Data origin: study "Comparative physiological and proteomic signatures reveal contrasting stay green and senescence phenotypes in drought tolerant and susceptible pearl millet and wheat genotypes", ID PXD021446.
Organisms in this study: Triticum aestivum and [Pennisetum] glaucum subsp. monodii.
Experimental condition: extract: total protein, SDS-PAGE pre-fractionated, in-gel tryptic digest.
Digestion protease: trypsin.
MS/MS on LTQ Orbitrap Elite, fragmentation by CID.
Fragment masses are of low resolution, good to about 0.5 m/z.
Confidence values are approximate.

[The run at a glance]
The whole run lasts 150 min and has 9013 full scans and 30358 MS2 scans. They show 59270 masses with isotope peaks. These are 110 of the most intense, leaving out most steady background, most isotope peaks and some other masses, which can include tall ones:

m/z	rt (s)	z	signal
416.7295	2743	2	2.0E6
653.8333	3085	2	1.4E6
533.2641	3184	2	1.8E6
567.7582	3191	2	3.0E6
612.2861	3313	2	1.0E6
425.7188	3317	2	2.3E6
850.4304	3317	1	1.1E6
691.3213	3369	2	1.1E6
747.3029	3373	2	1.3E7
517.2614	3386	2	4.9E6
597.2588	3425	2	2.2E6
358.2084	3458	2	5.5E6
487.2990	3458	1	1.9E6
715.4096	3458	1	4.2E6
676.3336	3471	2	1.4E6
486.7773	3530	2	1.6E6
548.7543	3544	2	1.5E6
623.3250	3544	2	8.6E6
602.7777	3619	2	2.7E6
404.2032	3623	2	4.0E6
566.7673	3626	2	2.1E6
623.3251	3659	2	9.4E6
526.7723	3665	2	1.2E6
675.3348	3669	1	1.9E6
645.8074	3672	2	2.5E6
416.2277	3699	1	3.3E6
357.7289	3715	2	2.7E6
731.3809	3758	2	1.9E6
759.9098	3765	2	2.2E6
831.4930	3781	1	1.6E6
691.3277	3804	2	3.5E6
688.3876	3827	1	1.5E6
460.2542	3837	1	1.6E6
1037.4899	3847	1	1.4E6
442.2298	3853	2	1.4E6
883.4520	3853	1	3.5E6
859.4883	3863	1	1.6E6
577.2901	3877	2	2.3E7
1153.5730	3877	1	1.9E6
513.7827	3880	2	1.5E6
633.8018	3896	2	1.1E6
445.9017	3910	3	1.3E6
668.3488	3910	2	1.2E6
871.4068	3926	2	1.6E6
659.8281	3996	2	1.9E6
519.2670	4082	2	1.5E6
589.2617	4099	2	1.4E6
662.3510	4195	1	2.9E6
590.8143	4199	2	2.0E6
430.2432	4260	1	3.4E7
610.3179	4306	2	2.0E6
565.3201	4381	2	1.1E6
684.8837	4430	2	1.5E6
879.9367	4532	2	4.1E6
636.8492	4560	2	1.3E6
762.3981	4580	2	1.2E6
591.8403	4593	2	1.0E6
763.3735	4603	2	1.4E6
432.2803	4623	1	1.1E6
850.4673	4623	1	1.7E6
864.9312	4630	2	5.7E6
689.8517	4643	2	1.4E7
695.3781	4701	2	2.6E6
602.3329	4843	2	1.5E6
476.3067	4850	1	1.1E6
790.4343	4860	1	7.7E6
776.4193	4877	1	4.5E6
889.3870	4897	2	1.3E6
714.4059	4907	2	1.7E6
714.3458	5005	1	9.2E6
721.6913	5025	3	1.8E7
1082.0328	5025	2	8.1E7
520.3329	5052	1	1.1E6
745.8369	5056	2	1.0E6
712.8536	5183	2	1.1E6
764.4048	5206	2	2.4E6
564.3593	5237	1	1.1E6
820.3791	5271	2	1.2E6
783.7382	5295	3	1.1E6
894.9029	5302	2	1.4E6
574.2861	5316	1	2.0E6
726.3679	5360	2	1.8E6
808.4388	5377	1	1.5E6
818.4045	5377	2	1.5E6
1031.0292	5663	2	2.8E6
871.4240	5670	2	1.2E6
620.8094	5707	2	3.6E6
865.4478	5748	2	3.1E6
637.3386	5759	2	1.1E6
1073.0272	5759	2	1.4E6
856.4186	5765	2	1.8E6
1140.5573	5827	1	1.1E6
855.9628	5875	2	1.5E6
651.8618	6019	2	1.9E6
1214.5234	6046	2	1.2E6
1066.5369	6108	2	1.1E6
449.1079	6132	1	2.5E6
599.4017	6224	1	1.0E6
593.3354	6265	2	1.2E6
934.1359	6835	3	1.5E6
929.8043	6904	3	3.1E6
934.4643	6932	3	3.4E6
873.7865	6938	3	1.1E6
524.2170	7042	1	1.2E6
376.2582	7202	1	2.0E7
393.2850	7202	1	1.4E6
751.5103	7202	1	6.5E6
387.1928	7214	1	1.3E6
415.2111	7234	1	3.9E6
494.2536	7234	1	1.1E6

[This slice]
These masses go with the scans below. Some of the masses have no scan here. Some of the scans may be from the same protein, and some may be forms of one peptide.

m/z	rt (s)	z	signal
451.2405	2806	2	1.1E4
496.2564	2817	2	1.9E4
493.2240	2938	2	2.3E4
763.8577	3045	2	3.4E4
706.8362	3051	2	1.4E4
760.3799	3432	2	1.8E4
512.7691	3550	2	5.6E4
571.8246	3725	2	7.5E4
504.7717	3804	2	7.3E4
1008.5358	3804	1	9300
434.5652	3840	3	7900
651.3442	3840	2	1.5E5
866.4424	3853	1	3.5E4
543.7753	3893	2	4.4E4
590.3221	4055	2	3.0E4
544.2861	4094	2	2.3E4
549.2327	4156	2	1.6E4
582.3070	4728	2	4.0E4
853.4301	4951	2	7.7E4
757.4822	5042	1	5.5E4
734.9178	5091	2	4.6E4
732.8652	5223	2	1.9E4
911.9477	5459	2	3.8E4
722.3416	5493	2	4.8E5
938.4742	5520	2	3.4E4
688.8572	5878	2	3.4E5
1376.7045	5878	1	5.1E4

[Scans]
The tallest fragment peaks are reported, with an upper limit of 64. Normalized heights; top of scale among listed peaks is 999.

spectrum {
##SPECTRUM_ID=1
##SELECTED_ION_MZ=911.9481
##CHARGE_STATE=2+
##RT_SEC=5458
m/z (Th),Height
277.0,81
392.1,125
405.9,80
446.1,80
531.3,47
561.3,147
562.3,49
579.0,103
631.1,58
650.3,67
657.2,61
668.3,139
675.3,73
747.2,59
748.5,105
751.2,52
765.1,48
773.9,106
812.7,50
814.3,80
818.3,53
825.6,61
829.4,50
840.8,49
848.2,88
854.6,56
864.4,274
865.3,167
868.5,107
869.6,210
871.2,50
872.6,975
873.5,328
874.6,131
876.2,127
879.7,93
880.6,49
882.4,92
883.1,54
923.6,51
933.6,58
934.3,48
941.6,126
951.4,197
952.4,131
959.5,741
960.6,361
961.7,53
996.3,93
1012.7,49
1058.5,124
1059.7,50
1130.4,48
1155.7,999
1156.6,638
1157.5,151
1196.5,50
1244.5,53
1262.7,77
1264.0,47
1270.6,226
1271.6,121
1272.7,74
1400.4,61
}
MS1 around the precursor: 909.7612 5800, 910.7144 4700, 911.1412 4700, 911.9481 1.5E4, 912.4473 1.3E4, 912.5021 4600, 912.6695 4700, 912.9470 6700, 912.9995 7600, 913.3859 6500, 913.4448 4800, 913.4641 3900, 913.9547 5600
Peak identities: y4 = 446.1 | y5 +D = 561.3 | y8 +PTI = 872.6 | y9 +S = 959.5 | y10 +V = 1058.5 | y11 +P = 1155.7 | y12 +D = 1270.6 | y14++ +FE = 773.9 | b2 +EF = 277.0 | b5 +FED = 668.3 | b7 +PV = 864.4 | b8 +S = 951.4 | b11 +PTI = 1262.7 | y6-NH3 = 657.2 | y8-H2O = 854.6 | b5-H2O = 650.3 | b6-H2O = 747.2 | b11-H2O = 1244.5 | y5 isotope = 562.3 | b7 isotope = 865.3 | y8 isotope = 873.5 | b8 isotope = 952.4 | y9 isotope = 960.6 | y10 isotope = 1059.7 | y11 isotope = 1156.6 | y12 isotope = 1271.6
Putative peptide: EFFEDPVSPTIDATVR
Confidence: high, 99%
From: K Homology domain-containing protein (CFC21_061616, A0A9R1KH46, Triticum aestivum)

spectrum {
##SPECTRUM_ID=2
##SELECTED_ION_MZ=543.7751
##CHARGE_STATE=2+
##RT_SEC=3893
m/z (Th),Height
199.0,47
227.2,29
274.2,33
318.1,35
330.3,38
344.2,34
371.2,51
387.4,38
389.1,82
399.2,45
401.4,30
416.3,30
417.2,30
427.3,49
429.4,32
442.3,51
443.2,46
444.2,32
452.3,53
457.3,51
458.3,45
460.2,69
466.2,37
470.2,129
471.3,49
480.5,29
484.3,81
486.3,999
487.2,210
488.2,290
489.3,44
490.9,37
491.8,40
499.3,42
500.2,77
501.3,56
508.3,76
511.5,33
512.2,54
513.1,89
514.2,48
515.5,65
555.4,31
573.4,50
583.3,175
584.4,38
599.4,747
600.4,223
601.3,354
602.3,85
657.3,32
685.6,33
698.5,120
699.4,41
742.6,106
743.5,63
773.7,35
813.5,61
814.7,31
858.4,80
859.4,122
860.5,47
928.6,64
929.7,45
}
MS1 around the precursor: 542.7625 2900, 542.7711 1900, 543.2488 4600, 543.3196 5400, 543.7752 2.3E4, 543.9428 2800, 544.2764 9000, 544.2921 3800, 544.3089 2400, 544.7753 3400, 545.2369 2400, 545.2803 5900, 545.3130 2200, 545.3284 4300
Peak identities: y4 = 486.3 | y5 +L = 599.4 | y6 +V = 698.5 | y7 +D = 813.5 | y8 +D = 928.6 | b3 +ASD = 274.2 | b5 +DV = 488.2 | b6 +L = 601.3 | b5-H2O = 470.2 | b6-H2O = 583.3 | b4 or y3 = 389.1 | b5-H2O isotope = 471.3 | y4 isotope = 487.2 | b5 isotope = 489.3 | b6-H2O isotope = 584.4 | y5 isotope = 600.4 | b6 isotope = 602.3 | y6 isotope = 699.4 | y7 isotope = 814.7 | y8 isotope = 929.7
Putative peptide: ASDDVLPVDR
Confidence: high, 99%
From: K Homology domain-containing protein (CFC21_061616, A0A9R1KH46, Triticum aestivum)

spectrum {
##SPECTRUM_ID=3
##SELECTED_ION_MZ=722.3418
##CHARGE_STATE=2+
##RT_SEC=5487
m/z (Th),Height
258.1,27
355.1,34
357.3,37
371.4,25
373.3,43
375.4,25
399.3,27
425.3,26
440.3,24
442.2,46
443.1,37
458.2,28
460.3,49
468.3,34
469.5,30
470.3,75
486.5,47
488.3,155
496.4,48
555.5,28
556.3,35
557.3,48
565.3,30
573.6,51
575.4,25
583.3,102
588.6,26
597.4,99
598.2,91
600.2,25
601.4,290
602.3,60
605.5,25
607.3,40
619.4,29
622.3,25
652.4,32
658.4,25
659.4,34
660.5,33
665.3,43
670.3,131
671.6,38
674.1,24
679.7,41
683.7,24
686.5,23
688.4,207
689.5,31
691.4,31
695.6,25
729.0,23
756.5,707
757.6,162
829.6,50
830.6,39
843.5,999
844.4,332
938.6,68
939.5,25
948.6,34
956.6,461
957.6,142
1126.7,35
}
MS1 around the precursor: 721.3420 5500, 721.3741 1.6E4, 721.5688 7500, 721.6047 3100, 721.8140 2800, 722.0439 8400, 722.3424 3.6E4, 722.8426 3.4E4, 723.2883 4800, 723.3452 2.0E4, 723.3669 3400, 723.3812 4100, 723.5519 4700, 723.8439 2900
Peak identities: y4 = 496.4 | y5 +Y = 659.4 | y6 +P = 756.5 | y7 +S = 843.5 | y8 +L = 956.6 | y10 +GL = 1126.7 | b5 = 488.3 | b6 +L = 601.4 | b7 +S = 688.4 | b9 +PY = 948.6 | y8-H2O = 938.6 | b4-H2O = 357.3 | b5-H2O = 470.3 | b6-H2O = 583.3 | b7-H2O = 670.3 | a5 = 460.3 | b6 isotope = 602.3 | b7 isotope = 689.5 | y6 isotope = 757.6 | y7 isotope = 844.4 | y8 isotope = 957.6
Putative peptide: DDSGLLSPYSFSR
Confidence: high, 99%
From: cinnamyl-alcohol dehydrogenase (LOC123121468, A0A3B6MSU8, Triticum aestivum)

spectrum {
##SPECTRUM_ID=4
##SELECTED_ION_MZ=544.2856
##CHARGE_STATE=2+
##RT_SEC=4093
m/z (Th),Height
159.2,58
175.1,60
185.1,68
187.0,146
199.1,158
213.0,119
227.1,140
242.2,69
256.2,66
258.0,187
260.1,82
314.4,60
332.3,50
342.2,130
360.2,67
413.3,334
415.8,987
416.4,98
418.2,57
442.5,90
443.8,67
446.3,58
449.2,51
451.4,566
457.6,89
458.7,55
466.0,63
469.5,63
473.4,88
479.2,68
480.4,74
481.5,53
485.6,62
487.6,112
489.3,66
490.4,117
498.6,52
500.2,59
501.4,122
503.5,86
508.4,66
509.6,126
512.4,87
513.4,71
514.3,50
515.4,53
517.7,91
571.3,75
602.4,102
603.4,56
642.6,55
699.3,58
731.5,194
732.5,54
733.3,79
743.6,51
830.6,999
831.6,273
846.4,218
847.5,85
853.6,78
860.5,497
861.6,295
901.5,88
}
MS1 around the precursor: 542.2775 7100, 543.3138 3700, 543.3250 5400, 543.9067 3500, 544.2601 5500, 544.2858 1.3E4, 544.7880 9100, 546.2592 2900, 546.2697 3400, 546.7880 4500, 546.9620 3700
Peak identities: y2 +IK = 260.1 | y4 +AD = 446.3 | y7 +SSL = 733.3 | y8 +P = 830.6 | y8++ = 415.8 | y9 +A = 901.5 | y9++ = 451.4 | b2 +DA = 187.0 | b3 +A = 258.0 | y2-H2O = 242.2 | a2 = 159.2 | y9-H2O++ or b5 = 442.5 | y8 isotope = 831.6
Putative peptide: DAAPSSLADIK
Confidence: medium, 75%
From: glycerophosphodiester phosphodiesterase (CFC21_092652, A0A9R1LJ30, Triticum aestivum), if the peptide is right

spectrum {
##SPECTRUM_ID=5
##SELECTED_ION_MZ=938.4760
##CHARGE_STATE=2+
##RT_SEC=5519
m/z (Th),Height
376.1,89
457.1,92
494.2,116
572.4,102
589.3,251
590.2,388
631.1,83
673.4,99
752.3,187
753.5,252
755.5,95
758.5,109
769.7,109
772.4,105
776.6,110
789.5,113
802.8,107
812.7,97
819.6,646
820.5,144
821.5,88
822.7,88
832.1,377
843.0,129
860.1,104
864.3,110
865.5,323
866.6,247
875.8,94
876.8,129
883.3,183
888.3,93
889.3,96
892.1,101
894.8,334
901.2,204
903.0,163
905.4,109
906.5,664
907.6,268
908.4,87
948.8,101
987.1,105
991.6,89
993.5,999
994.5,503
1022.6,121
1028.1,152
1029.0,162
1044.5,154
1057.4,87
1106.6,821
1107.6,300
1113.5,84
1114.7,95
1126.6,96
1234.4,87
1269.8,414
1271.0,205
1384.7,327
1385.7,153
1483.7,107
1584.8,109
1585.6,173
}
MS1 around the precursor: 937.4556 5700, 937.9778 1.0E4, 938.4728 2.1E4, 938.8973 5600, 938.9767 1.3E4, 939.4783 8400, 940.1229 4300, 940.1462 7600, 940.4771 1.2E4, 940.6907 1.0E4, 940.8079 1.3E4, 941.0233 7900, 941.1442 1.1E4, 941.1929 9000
Peak identities: y4 = 494.2 | y7 +PEV = 819.6 | y8 +S = 906.5 | y9 +S = 993.5 | y10 +I = 1106.6 | y11 +Y = 1269.8 | y12 +D = 1384.7 | y13 +V = 1483.7 | y14 +T = 1584.8 | b7 = 883.3 | b9 +SS = 1057.4 | b3-NH3 = 376.1 | b5-H2O = 589.3 | b5-NH3 = 590.2 | b6-H2O = 752.3 | a10 = 1126.6 | b7-H2O or y15-H2O++ = 865.5 | y7 isotope = 820.5 | y8 isotope = 907.6 | y9 isotope = 994.5 | y10 isotope = 1107.6 | y12 isotope = 1385.7
Putative peptide: QYTVDYISSPEVSFLK
Confidence: high, 99%
From: glycerophosphodiester phosphodiesterase (CFC21_092652, A0A9R1LJ30, Triticum aestivum)

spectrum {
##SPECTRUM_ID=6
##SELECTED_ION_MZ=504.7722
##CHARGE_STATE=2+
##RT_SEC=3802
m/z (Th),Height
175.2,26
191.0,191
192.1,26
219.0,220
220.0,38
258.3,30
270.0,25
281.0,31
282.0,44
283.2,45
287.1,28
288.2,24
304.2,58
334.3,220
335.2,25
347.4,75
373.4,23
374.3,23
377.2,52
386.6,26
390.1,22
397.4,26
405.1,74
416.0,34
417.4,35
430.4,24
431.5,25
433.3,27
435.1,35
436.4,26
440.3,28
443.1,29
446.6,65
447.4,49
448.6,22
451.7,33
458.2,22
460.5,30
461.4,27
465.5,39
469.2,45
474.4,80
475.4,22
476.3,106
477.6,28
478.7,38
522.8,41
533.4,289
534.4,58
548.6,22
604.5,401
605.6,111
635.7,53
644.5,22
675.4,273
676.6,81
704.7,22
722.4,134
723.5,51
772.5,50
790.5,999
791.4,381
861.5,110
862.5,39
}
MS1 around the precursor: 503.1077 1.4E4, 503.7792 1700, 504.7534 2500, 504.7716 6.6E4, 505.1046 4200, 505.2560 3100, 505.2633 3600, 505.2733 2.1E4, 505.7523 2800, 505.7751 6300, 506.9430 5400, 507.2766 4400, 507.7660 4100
Peak identities: y3 +SIK = 347.4 | y5 +SV = 533.4 | y6 +A = 604.5 | y7 +A = 675.4 | y8 +D = 790.5 | y9 +A = 861.5 | b2 +FA = 219.0 | b3 +D = 334.3 | b5 +AA = 476.3 | y8-H2O = 772.5 | b5-H2O = 458.2 | a4 = 377.2 | y5 isotope = 534.4 | y6 isotope = 605.6 | y7 isotope = 676.6 | y8 isotope = 791.4
Putative peptide: FADAASVSIK
Confidence: high, 99%
From: glycerophosphodiester phosphodiesterase (CFC21_092652, A0A9R1LJ30, Triticum aestivum)

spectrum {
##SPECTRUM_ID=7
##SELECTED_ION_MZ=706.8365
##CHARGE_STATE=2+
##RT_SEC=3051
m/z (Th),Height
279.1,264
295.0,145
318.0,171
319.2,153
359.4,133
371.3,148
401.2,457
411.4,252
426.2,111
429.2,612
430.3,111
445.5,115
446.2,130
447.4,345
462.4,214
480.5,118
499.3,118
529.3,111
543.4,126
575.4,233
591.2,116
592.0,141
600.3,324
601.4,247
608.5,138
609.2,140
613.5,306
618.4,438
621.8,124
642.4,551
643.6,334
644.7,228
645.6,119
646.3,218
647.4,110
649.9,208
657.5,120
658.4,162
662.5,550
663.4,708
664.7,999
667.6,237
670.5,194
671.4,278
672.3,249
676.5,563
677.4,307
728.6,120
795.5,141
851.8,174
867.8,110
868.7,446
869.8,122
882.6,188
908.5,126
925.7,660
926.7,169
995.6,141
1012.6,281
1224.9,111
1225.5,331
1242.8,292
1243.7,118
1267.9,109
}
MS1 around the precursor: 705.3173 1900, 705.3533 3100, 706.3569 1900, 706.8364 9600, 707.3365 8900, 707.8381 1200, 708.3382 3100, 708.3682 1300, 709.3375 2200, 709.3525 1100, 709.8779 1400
Peak identities: y4 = 447.4 | y5 +K[+43.0058] = 618.4 | y7 +YS = 868.7 | y8 +G = 925.7 | y9 +S = 1012.6 | y11 +DD = 1242.8 | b4 = 401.2 | b8 = 795.5 | y7 isotope = 869.8 | y8 isotope = 926.7 | y11 isotope = 1243.7
Putative peptide: AVDDSGYSK[+43.0058]QTAK
Confidence: medium, 75%
From: a variant or close relative of glycerophosphodiester phosphodiesterase (CFC21_092652, A0A9R1LJ30, Triticum aestivum), if the peptide is right

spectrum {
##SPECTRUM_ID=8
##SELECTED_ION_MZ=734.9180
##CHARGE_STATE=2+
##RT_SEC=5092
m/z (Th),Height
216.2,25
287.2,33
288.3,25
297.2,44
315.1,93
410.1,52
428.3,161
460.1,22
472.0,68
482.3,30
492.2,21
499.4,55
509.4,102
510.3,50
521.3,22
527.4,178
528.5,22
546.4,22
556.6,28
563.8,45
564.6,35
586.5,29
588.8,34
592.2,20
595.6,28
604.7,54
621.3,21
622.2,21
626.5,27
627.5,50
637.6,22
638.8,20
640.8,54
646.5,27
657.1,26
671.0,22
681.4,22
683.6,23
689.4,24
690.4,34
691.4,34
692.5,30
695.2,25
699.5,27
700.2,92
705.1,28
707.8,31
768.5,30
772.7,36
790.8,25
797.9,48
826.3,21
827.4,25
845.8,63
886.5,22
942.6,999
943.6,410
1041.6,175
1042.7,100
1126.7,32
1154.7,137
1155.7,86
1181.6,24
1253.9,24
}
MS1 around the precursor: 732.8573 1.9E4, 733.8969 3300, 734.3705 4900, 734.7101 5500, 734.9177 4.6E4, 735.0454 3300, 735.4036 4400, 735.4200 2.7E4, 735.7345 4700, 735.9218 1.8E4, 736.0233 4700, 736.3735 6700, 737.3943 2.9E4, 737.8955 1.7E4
Peak identities: y2 +IR = 288.3 | y9 = 942.6 | y10 +V = 1041.6 | y10++ = 521.3 | y11 +I = 1154.7 | y12 +V = 1253.9 | y12++ = 627.5 | b2 +NT = 216.2 | b3 +V = 315.1 | b4 +I = 428.3 | b5 +V = 527.4 | b7 +PG = 681.4 | b12 = 1181.6 | b3-H2O = 297.2 | b5-H2O = 509.4 | a3 = 287.2 | a5 = 499.4 | b5 isotope = 528.5 | y9 isotope = 943.6 | y10 isotope = 1042.7 | y11 isotope = 1155.7
Putative peptide: NTVIVPGGGWTVIR
Confidence: high, 99%
From: Laccase (LOC123071426, A0A9R1FM17, Triticum aestivum)

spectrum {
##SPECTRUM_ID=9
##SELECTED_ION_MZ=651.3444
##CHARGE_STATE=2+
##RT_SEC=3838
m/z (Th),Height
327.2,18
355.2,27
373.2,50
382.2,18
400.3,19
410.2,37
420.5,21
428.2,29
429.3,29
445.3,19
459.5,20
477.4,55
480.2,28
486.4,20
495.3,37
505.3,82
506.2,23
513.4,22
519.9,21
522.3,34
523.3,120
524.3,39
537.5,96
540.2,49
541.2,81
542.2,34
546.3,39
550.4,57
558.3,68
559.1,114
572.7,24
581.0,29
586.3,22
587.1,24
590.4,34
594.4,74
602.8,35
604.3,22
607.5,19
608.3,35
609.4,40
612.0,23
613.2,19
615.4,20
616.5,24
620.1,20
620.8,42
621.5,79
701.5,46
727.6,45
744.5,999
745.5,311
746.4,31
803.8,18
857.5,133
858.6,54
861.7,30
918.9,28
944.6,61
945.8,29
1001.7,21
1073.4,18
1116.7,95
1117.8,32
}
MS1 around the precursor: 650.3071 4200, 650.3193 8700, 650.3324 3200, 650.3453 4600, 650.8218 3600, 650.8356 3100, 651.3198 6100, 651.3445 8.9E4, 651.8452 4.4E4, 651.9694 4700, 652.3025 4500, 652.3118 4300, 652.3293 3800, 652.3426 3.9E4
Peak identities: y5 = 744.5 | y7 +EA = 944.6 | b5-NH3 = 541.2 | b5-NH3 isotope = 542.2 | y5 isotope = 745.5 | y7 isotope = 945.8
Putative peptide: SNREAWRLNR
Confidence: fairly high, 95%
From: Cytochrome P450 (LOC123043671, A0A3B6C077, Triticum aestivum)

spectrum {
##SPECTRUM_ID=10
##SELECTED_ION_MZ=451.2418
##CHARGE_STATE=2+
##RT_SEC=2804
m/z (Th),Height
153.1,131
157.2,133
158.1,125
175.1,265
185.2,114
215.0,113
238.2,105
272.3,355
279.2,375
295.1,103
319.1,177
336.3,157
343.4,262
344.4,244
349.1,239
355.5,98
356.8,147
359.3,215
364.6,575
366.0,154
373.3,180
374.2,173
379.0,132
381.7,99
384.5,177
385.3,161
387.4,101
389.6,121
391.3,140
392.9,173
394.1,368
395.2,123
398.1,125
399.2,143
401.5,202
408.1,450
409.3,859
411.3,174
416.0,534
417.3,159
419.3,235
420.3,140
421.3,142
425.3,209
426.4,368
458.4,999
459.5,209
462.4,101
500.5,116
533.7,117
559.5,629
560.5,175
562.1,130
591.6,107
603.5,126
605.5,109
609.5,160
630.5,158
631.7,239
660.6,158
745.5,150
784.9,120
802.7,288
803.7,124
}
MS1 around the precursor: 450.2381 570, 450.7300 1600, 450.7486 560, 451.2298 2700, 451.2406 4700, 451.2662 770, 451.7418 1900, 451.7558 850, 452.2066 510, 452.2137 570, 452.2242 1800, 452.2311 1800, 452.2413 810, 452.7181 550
Peak identities: y1 +R = 175.1 | y4 +PSV = 458.4 | y5 +T = 559.5 | y6 +A = 630.5 | y7 +D = 745.5 | y8 +G = 802.7 | b2 +VG = 157.2 | b3 +D = 272.3 | b5-H2O = 426.4 | b4 or y3-H2O = 343.4 | y4 isotope = 459.5 | y5 isotope = 560.5 | y8 isotope = 803.7
Putative peptide: VGDATPSVR
Confidence: fairly high, 95%
From: TOG domain-containing protein (CFC21_087313, A0A9R1IHS6, Triticum aestivum)

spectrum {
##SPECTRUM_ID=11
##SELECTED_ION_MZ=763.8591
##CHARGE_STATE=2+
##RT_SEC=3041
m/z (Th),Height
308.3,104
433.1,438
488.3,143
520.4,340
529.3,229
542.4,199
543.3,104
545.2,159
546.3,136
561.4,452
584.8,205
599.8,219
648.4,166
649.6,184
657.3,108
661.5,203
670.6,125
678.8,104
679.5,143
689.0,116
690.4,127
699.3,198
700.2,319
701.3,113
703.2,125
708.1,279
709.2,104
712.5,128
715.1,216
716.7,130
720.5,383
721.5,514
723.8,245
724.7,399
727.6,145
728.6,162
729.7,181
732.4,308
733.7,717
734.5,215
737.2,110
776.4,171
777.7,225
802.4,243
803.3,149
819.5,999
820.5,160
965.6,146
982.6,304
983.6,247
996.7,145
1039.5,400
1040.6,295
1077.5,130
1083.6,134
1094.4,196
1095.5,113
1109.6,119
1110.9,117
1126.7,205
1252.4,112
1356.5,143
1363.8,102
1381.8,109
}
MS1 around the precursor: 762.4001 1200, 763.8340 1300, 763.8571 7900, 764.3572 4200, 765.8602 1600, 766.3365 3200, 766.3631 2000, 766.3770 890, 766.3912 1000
Peak identities: y4 = 433.1 | y5 +Q = 561.4 | y6 +K[+43.0058] = 732.4 | y7 +S = 819.5 | y8 +Y = 982.6 | y9 +G = 1039.5 | y9++ = 520.4 | y10 +S = 1126.7 | y12 +DD = 1356.5 | y12++ = 678.8 | y13++ +V = 728.6 | b5 = 488.3 | b6 +G = 545.2 | b10 = 1094.4 | b12 +SA = 1252.4 | y7-NH3 = 802.4 | y10-NH3 = 1109.6 | b7-H2O = 690.4 | b10-NH3 = 1077.5 | y7-NH3 isotope = 803.3 | y7 isotope = 820.5 | y9 isotope = 1040.6 | b10 isotope = 1095.5
Putative peptide: AVDDSGYSK[+43.0058]QSAQK
Confidence: fairly high, 90%
From: glycerophosphodiester phosphodiesterase (CFC21_092652, A0A9R1LJ30, Triticum aestivum)

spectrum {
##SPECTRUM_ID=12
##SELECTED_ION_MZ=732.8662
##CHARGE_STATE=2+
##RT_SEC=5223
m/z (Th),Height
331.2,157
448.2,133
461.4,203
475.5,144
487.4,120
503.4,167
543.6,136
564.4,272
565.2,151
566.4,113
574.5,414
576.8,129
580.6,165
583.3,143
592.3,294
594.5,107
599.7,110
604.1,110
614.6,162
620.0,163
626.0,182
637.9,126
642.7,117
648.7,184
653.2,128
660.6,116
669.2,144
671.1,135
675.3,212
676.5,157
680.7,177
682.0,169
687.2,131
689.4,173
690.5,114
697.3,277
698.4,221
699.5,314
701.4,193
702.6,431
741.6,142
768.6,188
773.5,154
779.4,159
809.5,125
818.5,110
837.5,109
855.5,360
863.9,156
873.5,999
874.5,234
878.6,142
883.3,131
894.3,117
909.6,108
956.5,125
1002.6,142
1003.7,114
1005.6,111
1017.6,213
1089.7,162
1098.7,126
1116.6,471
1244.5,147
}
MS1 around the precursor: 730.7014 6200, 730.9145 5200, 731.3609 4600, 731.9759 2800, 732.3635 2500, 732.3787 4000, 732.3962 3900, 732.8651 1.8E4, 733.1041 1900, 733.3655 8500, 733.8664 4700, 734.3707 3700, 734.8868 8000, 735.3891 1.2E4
Peak identities: y4 = 448.2 | y6 +NL = 675.3 | y8 +PT = 873.5 | y9 +E = 1002.6 | b5 = 592.3 | b6 +P = 689.4 | b9 +TNL = 1017.6 | b10 +V = 1116.6 | y3-H2O = 331.2 | y8-H2O = 855.5 | b5-H2O = 574.5 | b10-H2O = 1098.7 | y8 isotope = 874.5 | y9 isotope = 1003.7
Putative peptide: YVLSEPTNLVQDS
Confidence: high, 99%
From: DC-UbP/UBTD2 N-terminal domain-containing protein (LOC123103526, W5FD92, Triticum aestivum)

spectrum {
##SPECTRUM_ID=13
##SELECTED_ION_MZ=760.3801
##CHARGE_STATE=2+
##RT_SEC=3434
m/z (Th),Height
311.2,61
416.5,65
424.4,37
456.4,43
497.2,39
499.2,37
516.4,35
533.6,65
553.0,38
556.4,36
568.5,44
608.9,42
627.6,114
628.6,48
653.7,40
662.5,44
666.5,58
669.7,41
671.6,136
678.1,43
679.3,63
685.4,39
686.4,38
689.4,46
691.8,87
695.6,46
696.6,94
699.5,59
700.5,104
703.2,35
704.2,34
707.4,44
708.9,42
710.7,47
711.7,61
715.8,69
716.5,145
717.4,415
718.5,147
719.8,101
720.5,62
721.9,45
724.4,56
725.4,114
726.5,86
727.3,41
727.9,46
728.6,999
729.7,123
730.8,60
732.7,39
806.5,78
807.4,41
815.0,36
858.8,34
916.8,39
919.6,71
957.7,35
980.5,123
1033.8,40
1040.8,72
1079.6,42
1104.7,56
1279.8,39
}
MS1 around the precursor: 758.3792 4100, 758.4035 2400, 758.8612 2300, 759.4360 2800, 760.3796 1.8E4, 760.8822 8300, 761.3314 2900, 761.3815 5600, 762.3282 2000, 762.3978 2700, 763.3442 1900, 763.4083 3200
Peak identities: y5 = 691.8 | y7 +LD = 919.6 | y8 +N = 1033.8 | b9 = 957.7 | b7-H2O = 696.6
Putative peptide: [+42.0106]-ASSQANLDKM[+15.9949]QLR
Confidence: fairly high, 90%
From: PLAC8 family protein (LOC123093763, A0A3B6IVH4, Triticum aestivum)

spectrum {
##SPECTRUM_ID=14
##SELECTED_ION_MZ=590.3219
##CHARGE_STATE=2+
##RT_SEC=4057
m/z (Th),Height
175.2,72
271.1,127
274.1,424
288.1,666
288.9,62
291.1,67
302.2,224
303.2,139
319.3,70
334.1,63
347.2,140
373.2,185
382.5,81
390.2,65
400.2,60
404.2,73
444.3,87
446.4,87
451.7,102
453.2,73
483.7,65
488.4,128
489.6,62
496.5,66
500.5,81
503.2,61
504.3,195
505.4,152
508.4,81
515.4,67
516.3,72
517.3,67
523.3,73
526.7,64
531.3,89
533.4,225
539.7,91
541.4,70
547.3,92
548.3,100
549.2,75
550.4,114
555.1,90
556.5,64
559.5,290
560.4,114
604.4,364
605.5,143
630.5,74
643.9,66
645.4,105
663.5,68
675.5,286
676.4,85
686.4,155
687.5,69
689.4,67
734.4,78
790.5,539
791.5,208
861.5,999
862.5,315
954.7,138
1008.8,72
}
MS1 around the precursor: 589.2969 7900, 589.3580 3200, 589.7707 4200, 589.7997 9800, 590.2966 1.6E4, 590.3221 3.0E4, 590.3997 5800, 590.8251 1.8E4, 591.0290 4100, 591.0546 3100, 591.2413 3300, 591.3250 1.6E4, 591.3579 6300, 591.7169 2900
Against scan 6, the neutral mass is about 171.10 Da heavier. Recurring here: scan 6's y3, y5, y6, y7, y8 and y9. Moved by the same mass: that scan's b2 to 390.2 (b3 here).
Peak identities: y3 +SIK = 347.2 | y4 +V = 446.4 | y5 +S = 533.4 | y6 +A = 604.4 | y7 +A = 675.5 | y8 +D = 790.5 | y9 +A = 861.5 | b2 +K[+43.0058]F = 319.3 | b3 +A = 390.2 | b7 = 734.4 | y5-H2O = 515.4 | y5-NH3 = 516.3 | b2-NH3 = 302.2 | b3-NH3 = 373.2 | b4-NH3 = 488.4 | b6-NH3 = 630.5 | a5 = 548.3 | y6 isotope = 605.5 | y7 isotope = 676.4 | y8 isotope = 791.5 | y9 isotope = 862.5
Putative peptide: K[+43.0058]FADAASVSIK
Confidence: medium, 75%
Alternatives: [+43.0058]-KFADAASVSIK (very low, 10%)
From: glycerophosphodiester phosphodiesterase (CFC21_092652, A0A9R1LJ30, Triticum aestivum)

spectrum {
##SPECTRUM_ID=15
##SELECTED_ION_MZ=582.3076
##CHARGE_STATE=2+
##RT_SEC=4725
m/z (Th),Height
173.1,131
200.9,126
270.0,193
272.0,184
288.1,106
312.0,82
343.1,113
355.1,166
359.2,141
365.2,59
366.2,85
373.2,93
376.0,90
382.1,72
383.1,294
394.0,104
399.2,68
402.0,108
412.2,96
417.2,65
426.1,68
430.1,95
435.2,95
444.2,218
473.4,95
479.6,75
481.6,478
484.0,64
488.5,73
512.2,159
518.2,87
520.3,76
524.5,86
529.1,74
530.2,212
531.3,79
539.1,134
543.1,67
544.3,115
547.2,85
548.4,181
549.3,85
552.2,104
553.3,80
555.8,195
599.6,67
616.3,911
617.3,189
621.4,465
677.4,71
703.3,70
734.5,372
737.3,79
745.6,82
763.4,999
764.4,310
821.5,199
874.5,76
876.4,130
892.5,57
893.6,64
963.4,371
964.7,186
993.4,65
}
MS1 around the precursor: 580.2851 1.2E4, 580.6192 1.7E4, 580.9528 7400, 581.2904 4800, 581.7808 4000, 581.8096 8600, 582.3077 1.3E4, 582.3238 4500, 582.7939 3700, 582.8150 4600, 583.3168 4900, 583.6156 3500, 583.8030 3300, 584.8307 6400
Peak identities: y2 +PR = 272.0 | y3 +A = 343.1 | y4 +T = 444.2 | y6 +GD = 616.3 | y7 +F = 763.4 | y7++ = 382.1 | y8 +I = 876.4 | y9 +S = 963.4 | y10++ +L = 539.1 | b2 +SL = 200.9 | b3 +S = 288.1 | b5 +IF = 548.4 | b8 +GDT = 821.5 | b9 +A = 892.5 | y4-H2O = 426.1 | b3-H2O = 270.0 | b4-H2O = 383.1 | b5-H2O = 530.2 | b9-H2O = 874.5 | a2 = 173.1 | a5 = 520.3 | a4 or y7-H2O++ = 373.2 | b5-H2O isotope = 531.3 | b5 isotope = 549.3 | y6 isotope = 617.3 | y7 isotope = 764.4
Putative peptide: SLSIFGDTAPR
Confidence: high, 99%
From: Apoptosis inhibitor 5 (LOC123144510, A0A3B6QGX7, Triticum aestivum)

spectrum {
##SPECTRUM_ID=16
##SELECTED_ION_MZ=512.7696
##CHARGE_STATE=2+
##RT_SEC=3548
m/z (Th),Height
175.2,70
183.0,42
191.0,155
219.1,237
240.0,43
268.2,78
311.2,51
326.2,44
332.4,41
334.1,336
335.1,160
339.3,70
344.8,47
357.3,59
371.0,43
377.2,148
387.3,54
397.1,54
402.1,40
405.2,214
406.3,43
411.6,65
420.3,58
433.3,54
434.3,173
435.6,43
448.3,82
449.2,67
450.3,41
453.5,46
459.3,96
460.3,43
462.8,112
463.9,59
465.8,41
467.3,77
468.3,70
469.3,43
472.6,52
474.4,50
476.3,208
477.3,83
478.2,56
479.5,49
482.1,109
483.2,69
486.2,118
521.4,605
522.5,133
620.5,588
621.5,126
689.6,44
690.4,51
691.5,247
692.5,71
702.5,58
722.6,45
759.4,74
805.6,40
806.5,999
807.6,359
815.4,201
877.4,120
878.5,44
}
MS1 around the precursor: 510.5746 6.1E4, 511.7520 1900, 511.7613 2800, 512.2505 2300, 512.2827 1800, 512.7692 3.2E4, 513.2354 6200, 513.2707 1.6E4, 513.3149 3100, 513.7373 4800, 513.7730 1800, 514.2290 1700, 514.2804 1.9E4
Peak identities: y4 = 434.3 | y5 +S = 521.4 | y6 +V = 620.5 | y7 +A = 691.5 | y8 +D = 806.5 | y9 +A = 877.4 | b2 +FA = 219.1 | b3 +D = 334.1 | b4 +A = 405.2 | b7 +VSV = 690.4 | b4-H2O = 387.3 | b5-H2O = 486.2 | b8-H2O = 759.4 | a2 = 191.0 | a4 = 377.2 | a5 = 476.3 | b4 isotope = 406.3 | y5 isotope = 522.5 | y6 isotope = 621.5 | y7 isotope = 692.5 | y8 isotope = 807.6
Putative peptide: FADAVSVSTK
Confidence: high, 99%
From: a variant or close relative of glycerophosphodiester phosphodiesterase (CFC21_092652, A0A9R1LJ30, Triticum aestivum)

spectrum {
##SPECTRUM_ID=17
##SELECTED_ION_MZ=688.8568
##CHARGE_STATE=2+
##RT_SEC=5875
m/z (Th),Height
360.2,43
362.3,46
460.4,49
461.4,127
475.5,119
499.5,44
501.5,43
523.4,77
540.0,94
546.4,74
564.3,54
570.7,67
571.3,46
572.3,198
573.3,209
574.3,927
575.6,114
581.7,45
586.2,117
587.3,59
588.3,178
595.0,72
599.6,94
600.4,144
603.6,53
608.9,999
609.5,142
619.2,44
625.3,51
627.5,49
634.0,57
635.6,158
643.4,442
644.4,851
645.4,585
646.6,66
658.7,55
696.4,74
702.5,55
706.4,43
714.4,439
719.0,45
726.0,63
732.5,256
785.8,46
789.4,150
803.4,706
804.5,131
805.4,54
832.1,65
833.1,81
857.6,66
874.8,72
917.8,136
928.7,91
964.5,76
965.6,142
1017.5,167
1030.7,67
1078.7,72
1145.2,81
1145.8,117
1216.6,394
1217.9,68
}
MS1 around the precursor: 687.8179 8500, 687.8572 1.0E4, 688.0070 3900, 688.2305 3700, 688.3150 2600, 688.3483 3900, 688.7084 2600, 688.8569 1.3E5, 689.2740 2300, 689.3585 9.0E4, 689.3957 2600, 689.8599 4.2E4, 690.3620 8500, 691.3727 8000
Peak identities: y5 = 460.4 | y6 +Q = 588.3 | y8 +GS = 732.5 | y9 +A = 803.4 | y11 +DV = 1017.5 | b3 +FVI = 360.2 | b4 +D = 475.5 | b5 +V = 574.3 | b7 +AG = 702.5 | b8 +S = 789.4 | b9 +Q = 917.8 | b10 +L = 1030.7 | b11 +D = 1145.8 | b12 +A = 1216.6 | y6-NH3 = 571.3 | b6-H2O = 627.5 | a5 = 546.4 | y9 isotope = 804.5
Putative peptide: FVIDVAGSQLDAAA
Confidence: high, 99%
From: cinnamyl-alcohol dehydrogenase (LOC123121468, A0A3B6MSU8, Triticum aestivum)

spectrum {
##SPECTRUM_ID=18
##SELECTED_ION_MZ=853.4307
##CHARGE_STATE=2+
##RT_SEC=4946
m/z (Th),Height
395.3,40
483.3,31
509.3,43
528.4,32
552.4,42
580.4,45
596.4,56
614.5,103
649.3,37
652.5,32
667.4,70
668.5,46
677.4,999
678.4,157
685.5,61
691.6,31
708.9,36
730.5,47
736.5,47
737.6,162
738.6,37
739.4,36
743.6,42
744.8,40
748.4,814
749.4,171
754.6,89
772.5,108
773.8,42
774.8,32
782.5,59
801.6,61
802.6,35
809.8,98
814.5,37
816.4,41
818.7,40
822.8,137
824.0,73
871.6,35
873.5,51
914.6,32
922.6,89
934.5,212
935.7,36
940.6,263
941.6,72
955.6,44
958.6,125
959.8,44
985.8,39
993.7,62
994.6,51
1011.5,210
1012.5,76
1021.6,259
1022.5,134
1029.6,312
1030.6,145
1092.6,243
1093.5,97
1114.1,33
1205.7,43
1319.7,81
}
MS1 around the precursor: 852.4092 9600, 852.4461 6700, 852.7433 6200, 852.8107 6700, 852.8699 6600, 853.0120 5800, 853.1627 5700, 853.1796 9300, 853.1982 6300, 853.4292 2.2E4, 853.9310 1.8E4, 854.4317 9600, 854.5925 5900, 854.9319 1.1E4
Peak identities: y3 +GYR = 395.3 | y5 +GG = 509.3 | y6 +A = 580.4 | y7 +P = 677.4 | y8 +A = 748.4 | y10 +SV = 934.5 | y11 +S = 1021.6 | y12 +A = 1092.6 | y13 +L = 1205.7 | y15 +GG = 1319.7 | b7 = 614.5 | b8 +A = 685.5 | b9 +S = 772.5 | b11 +SV = 958.6 | b12 +A = 1029.6 | b6-H2O = 483.3 | b7-H2O = 596.4 | b8-H2O = 667.4 | b11-H2O = 940.6 | y7 isotope = 678.4 | y8 isotope = 749.4 | y10 isotope = 935.7 | b11-H2O isotope = 941.6 | y11 isotope = 1022.5 | b12 isotope = 1030.6 | y12 isotope = 1093.5
Putative peptide: DSALGGLASSVAPAGGGYR
Confidence: high, 99%
From: Gnk2-homologous domain-containing protein (CFC21_089144, A0A9R1IL25, Triticum aestivum)

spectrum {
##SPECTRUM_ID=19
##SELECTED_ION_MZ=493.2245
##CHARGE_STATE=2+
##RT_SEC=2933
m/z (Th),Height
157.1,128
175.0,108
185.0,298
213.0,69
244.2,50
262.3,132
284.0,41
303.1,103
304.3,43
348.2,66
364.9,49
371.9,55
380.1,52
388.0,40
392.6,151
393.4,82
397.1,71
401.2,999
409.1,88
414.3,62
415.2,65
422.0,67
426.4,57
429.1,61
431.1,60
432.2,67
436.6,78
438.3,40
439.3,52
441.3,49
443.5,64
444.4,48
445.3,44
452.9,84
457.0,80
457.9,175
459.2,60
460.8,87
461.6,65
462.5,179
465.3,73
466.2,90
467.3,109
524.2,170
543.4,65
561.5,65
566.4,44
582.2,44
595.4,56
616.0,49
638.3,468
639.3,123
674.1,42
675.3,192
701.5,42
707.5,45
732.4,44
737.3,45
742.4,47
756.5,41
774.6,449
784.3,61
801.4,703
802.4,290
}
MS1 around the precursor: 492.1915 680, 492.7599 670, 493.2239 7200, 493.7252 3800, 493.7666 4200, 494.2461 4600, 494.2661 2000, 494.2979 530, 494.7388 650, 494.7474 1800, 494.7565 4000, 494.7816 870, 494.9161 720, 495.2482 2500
Peak identities: y1 +R = 175.0 | y2 +S = 262.3 | y3 +M[+15.9949] = 409.1 | y4 +D = 524.2 | y5 +N = 638.3 | y6 +Y = 801.4 | y6++ = 401.2 | y7++ +L = 457.9 | b2 +AL = 185.0 | b3 +Y = 348.2 | y6-NH3 = 784.3 | a2 or y1-H2O = 157.1 | y5 isotope = 639.3 | y6 isotope = 802.4
Putative peptide: ALYNDM[+15.9949]SR
Confidence: high, 99%
From: PLAC8 family protein (LOC123093763, A0A3B6IVH4, Triticum aestivum)

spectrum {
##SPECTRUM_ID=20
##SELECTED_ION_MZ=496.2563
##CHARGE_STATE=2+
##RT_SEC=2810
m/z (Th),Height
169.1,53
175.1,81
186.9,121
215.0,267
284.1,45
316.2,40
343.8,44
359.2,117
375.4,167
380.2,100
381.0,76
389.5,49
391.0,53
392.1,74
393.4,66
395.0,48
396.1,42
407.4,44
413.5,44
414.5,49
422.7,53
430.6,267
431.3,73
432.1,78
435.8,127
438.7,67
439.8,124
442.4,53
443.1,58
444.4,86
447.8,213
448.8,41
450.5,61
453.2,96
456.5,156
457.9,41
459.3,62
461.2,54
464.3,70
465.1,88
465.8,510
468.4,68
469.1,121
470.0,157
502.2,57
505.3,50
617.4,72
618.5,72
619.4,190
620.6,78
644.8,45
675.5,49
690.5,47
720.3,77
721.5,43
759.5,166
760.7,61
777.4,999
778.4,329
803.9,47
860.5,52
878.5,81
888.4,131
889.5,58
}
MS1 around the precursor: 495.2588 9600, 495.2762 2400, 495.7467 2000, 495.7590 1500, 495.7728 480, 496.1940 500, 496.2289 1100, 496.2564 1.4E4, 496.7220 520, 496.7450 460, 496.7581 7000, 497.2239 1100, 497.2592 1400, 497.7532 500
Peak identities: y1 +R = 175.1 | y3 +TV = 375.4 | y5 +ED = 619.4 | y6 +T = 720.3 | y7 +G = 777.4 | y8 +T = 878.5 | y8++ = 439.8 | b2 +LT = 215.0 | b5 +GTE = 502.2 | b6 +D = 617.4 | y7-H2O = 759.5 | y8-H2O = 860.5 | y7 isotope = 778.4
Putative peptide: LTGTEDTVR
Confidence: fairly high, 95%
From: Apoptosis inhibitor 5 (LOC123144510, A0A3B6QGX7, Triticum aestivum)

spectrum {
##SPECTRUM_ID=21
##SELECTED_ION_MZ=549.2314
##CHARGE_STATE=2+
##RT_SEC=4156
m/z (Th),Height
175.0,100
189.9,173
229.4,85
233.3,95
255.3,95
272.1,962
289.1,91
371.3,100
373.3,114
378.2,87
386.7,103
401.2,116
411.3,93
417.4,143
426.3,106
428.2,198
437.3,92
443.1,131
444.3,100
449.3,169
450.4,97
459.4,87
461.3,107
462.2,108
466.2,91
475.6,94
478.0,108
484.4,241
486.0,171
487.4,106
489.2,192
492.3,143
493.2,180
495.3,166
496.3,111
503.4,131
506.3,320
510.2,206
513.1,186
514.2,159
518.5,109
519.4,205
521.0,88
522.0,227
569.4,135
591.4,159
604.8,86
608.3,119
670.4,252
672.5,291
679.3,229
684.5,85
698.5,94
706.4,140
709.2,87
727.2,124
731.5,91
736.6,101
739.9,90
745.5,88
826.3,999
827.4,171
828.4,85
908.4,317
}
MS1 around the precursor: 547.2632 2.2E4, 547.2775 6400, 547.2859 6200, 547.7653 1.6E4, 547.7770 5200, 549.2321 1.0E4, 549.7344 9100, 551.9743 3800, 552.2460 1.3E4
Peak identities: y1 +R = 175.0 | y2 +P = 272.1 | y3 +V = 371.3 | y4 +G = 428.2 | y5 +Y = 591.4 | y6 +D = 706.4 | y8 +DS = 908.4 | b1 +[+42.0106]-M[+15.9949] = 189.9 | b6 = 727.2 | b7 +V = 826.3 | b4-H2O = 489.2 | b6-H2O = 709.2 | b7 isotope = 827.4
Putative peptide: [+42.0106]-M[+15.9949]DSDYGVPR
Confidence: high, 99%
From: Pyrophosphate--fructose 6-phosphate 1-phosphotransferase subunit alpha (LOC123145278, A0A3B6QJC3, Triticum aestivum)

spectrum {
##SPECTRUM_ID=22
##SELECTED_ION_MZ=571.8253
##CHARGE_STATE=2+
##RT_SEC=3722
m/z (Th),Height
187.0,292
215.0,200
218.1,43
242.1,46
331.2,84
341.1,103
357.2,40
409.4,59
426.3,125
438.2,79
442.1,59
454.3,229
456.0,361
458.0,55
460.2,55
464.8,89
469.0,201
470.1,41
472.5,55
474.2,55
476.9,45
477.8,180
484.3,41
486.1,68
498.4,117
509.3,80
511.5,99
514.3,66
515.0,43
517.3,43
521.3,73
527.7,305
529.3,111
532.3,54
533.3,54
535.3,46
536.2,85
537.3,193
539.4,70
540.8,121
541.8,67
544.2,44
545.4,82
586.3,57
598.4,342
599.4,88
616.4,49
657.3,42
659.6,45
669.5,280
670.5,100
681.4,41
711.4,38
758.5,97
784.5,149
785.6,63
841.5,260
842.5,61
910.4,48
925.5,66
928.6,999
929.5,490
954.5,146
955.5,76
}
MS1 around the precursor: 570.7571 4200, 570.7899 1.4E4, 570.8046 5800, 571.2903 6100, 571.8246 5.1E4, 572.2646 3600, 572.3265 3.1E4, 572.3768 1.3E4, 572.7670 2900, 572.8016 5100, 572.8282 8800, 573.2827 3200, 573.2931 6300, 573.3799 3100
Peak identities: y2 +AK = 218.1 | y6 = 598.4 | y7 +A = 669.5 | y8 +D = 784.5 | y9 +G = 841.5 | y10 +S = 928.6 | y10++ = 464.8 | y11++ +L = 521.3 | b5 = 474.2 | b6 +A = 545.4 | b10 = 925.5 | y5-NH3 = 484.3 | y10-H2O = 910.4 | y10-H2O++ = 456.0 | b4-H2O = 341.1 | a6 = 517.3 | y3 or a4 = 331.2 | y6 isotope = 599.4 | y7 isotope = 670.5 | y8 isotope = 785.6 | y9 isotope = 842.5 | y10 isotope = 929.5
Putative peptide: TLSGDAPAVIAK
Confidence: high, 98%
From: glycerophosphodiester phosphodiesterase (CFC21_092652, A0A9R1LJ30, Triticum aestivum)

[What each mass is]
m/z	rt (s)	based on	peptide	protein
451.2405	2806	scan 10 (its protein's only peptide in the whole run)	VGDATPSVR	TOG domain-containing protein (A0A9R1IHS6) (rests on one peptide)
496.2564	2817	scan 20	LTGTEDTVR	Apoptosis inhibitor 5 (A0A3B6QGX7)
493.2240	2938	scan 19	ALYNDM[+15.9949]SR	PLAC8 family protein (A0A3B6IVH4)
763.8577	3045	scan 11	AVDDSGYSK[+43.0058]QSAQK	glycerophosphodiester phosphodiesterase (A0A9R1LJ30)
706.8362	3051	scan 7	AVDDSGYSK[+43.0058]QTAK (uncertain)	a variant or close relative of glycerophosphodiester phosphodiesterase (A0A9R1LJ30), if the peptide is right
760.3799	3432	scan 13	[+42.0106]-ASSQANLDKM[+15.9949]QLR	PLAC8 family protein (A0A3B6IVH4)
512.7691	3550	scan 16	FADAVSVSTK	a variant or close relative of glycerophosphodiester phosphodiesterase (A0A9R1LJ30)
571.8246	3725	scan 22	TLSGDAPAVIAK	glycerophosphodiester phosphodiesterase (A0A9R1LJ30)
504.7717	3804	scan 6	FADAASVSIK	glycerophosphodiester phosphodiesterase (A0A9R1LJ30)
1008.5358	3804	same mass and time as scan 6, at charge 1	FADAASVSIK	glycerophosphodiester phosphodiesterase (A0A9R1LJ30)
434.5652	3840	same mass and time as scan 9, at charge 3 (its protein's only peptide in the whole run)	SNREAWRLNR	Cytochrome P450 (A0A3B6C077) (rests on one peptide)
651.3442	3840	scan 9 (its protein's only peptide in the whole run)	SNREAWRLNR	Cytochrome P450 (A0A3B6C077) (rests on one peptide)
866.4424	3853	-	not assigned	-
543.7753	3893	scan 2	ASDDVLPVDR	K Homology domain-containing protein (A0A9R1KH46)
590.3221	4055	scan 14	K[+43.0058]FADAASVSIK (site uncertain)	glycerophosphodiester phosphodiesterase (A0A9R1LJ30)
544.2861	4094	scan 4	DAAPSSLADIK (uncertain)	glycerophosphodiester phosphodiesterase (A0A9R1LJ30), if the peptide is right
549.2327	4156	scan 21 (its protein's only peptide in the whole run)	[+42.0106]-M[+15.9949]DSDYGVPR	Pyrophosphate--fructose 6-phosphate 1-phosphotransferase subunit alpha (A0A3B6QJC3) (rests on one peptide)
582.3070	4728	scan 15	SLSIFGDTAPR	Apoptosis inhibitor 5 (A0A3B6QGX7)
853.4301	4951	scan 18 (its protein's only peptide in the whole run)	DSALGGLASSVAPAGGGYR	Gnk2-homologous domain-containing protein (A0A9R1IL25) (rests on one peptide)
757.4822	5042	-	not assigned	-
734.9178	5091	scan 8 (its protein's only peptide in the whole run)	NTVIVPGGGWTVIR	Laccase (A0A9R1FM17) (rests on one peptide)
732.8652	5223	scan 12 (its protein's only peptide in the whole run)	YVLSEPTNLVQDS	DC-UbP/UBTD2 N-terminal domain-containing protein (W5FD92) (rests on one peptide)
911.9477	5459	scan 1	EFFEDPVSPTIDATVR	K Homology domain-containing protein (A0A9R1KH46)
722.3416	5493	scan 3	DDSGLLSPYSFSR	cinnamyl-alcohol dehydrogenase (A0A3B6MSU8)
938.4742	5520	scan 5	QYTVDYISSPEVSFLK	glycerophosphodiester phosphodiesterase (A0A9R1LJ30)
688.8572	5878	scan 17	FVIDVAGSQLDAAA	cinnamyl-alcohol dehydrogenase (A0A3B6MSU8)
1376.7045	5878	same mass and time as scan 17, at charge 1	FVIDVAGSQLDAAA	cinnamyl-alcohol dehydrogenase (A0A3B6MSU8)

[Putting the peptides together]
- Scans 1 and 2: 2 peptides of K Homology domain-containing protein (CFC21_061616, A0A9R1KH46, Triticum aestivum). These scans cover residues 332-347 and 490-499 of its 563 residues.
- Scans 3 and 17: 2 peptides of cinnamyl-alcohol dehydrogenase (LOC123121468, A0A3B6MSU8, Triticum aestivum). These scans cover residues 14-26 and 343-356 of its 356 residues.
- Scans 5, 6, 11, 14, 16 and 22: 6 peptides of glycerophosphodiester phosphodiesterase (CFC21_092652, A0A9R1LJ30, Triticum aestivum) or of its close relatives. Scans 4 and 7 may belong here too.
- Scans 13 and 19: 2 peptides of PLAC8 family protein (LOC123093763, A0A3B6IVH4, Triticum aestivum). These scans cover residues 2-14 and 54-61 of its 276 residues.
- Scans 15 and 20: 2 peptides of Apoptosis inhibitor 5 (LOC123144510, A0A3B6QGX7, Triticum aestivum). These scans cover residues 237-247 and 415-423 of its 566 residues.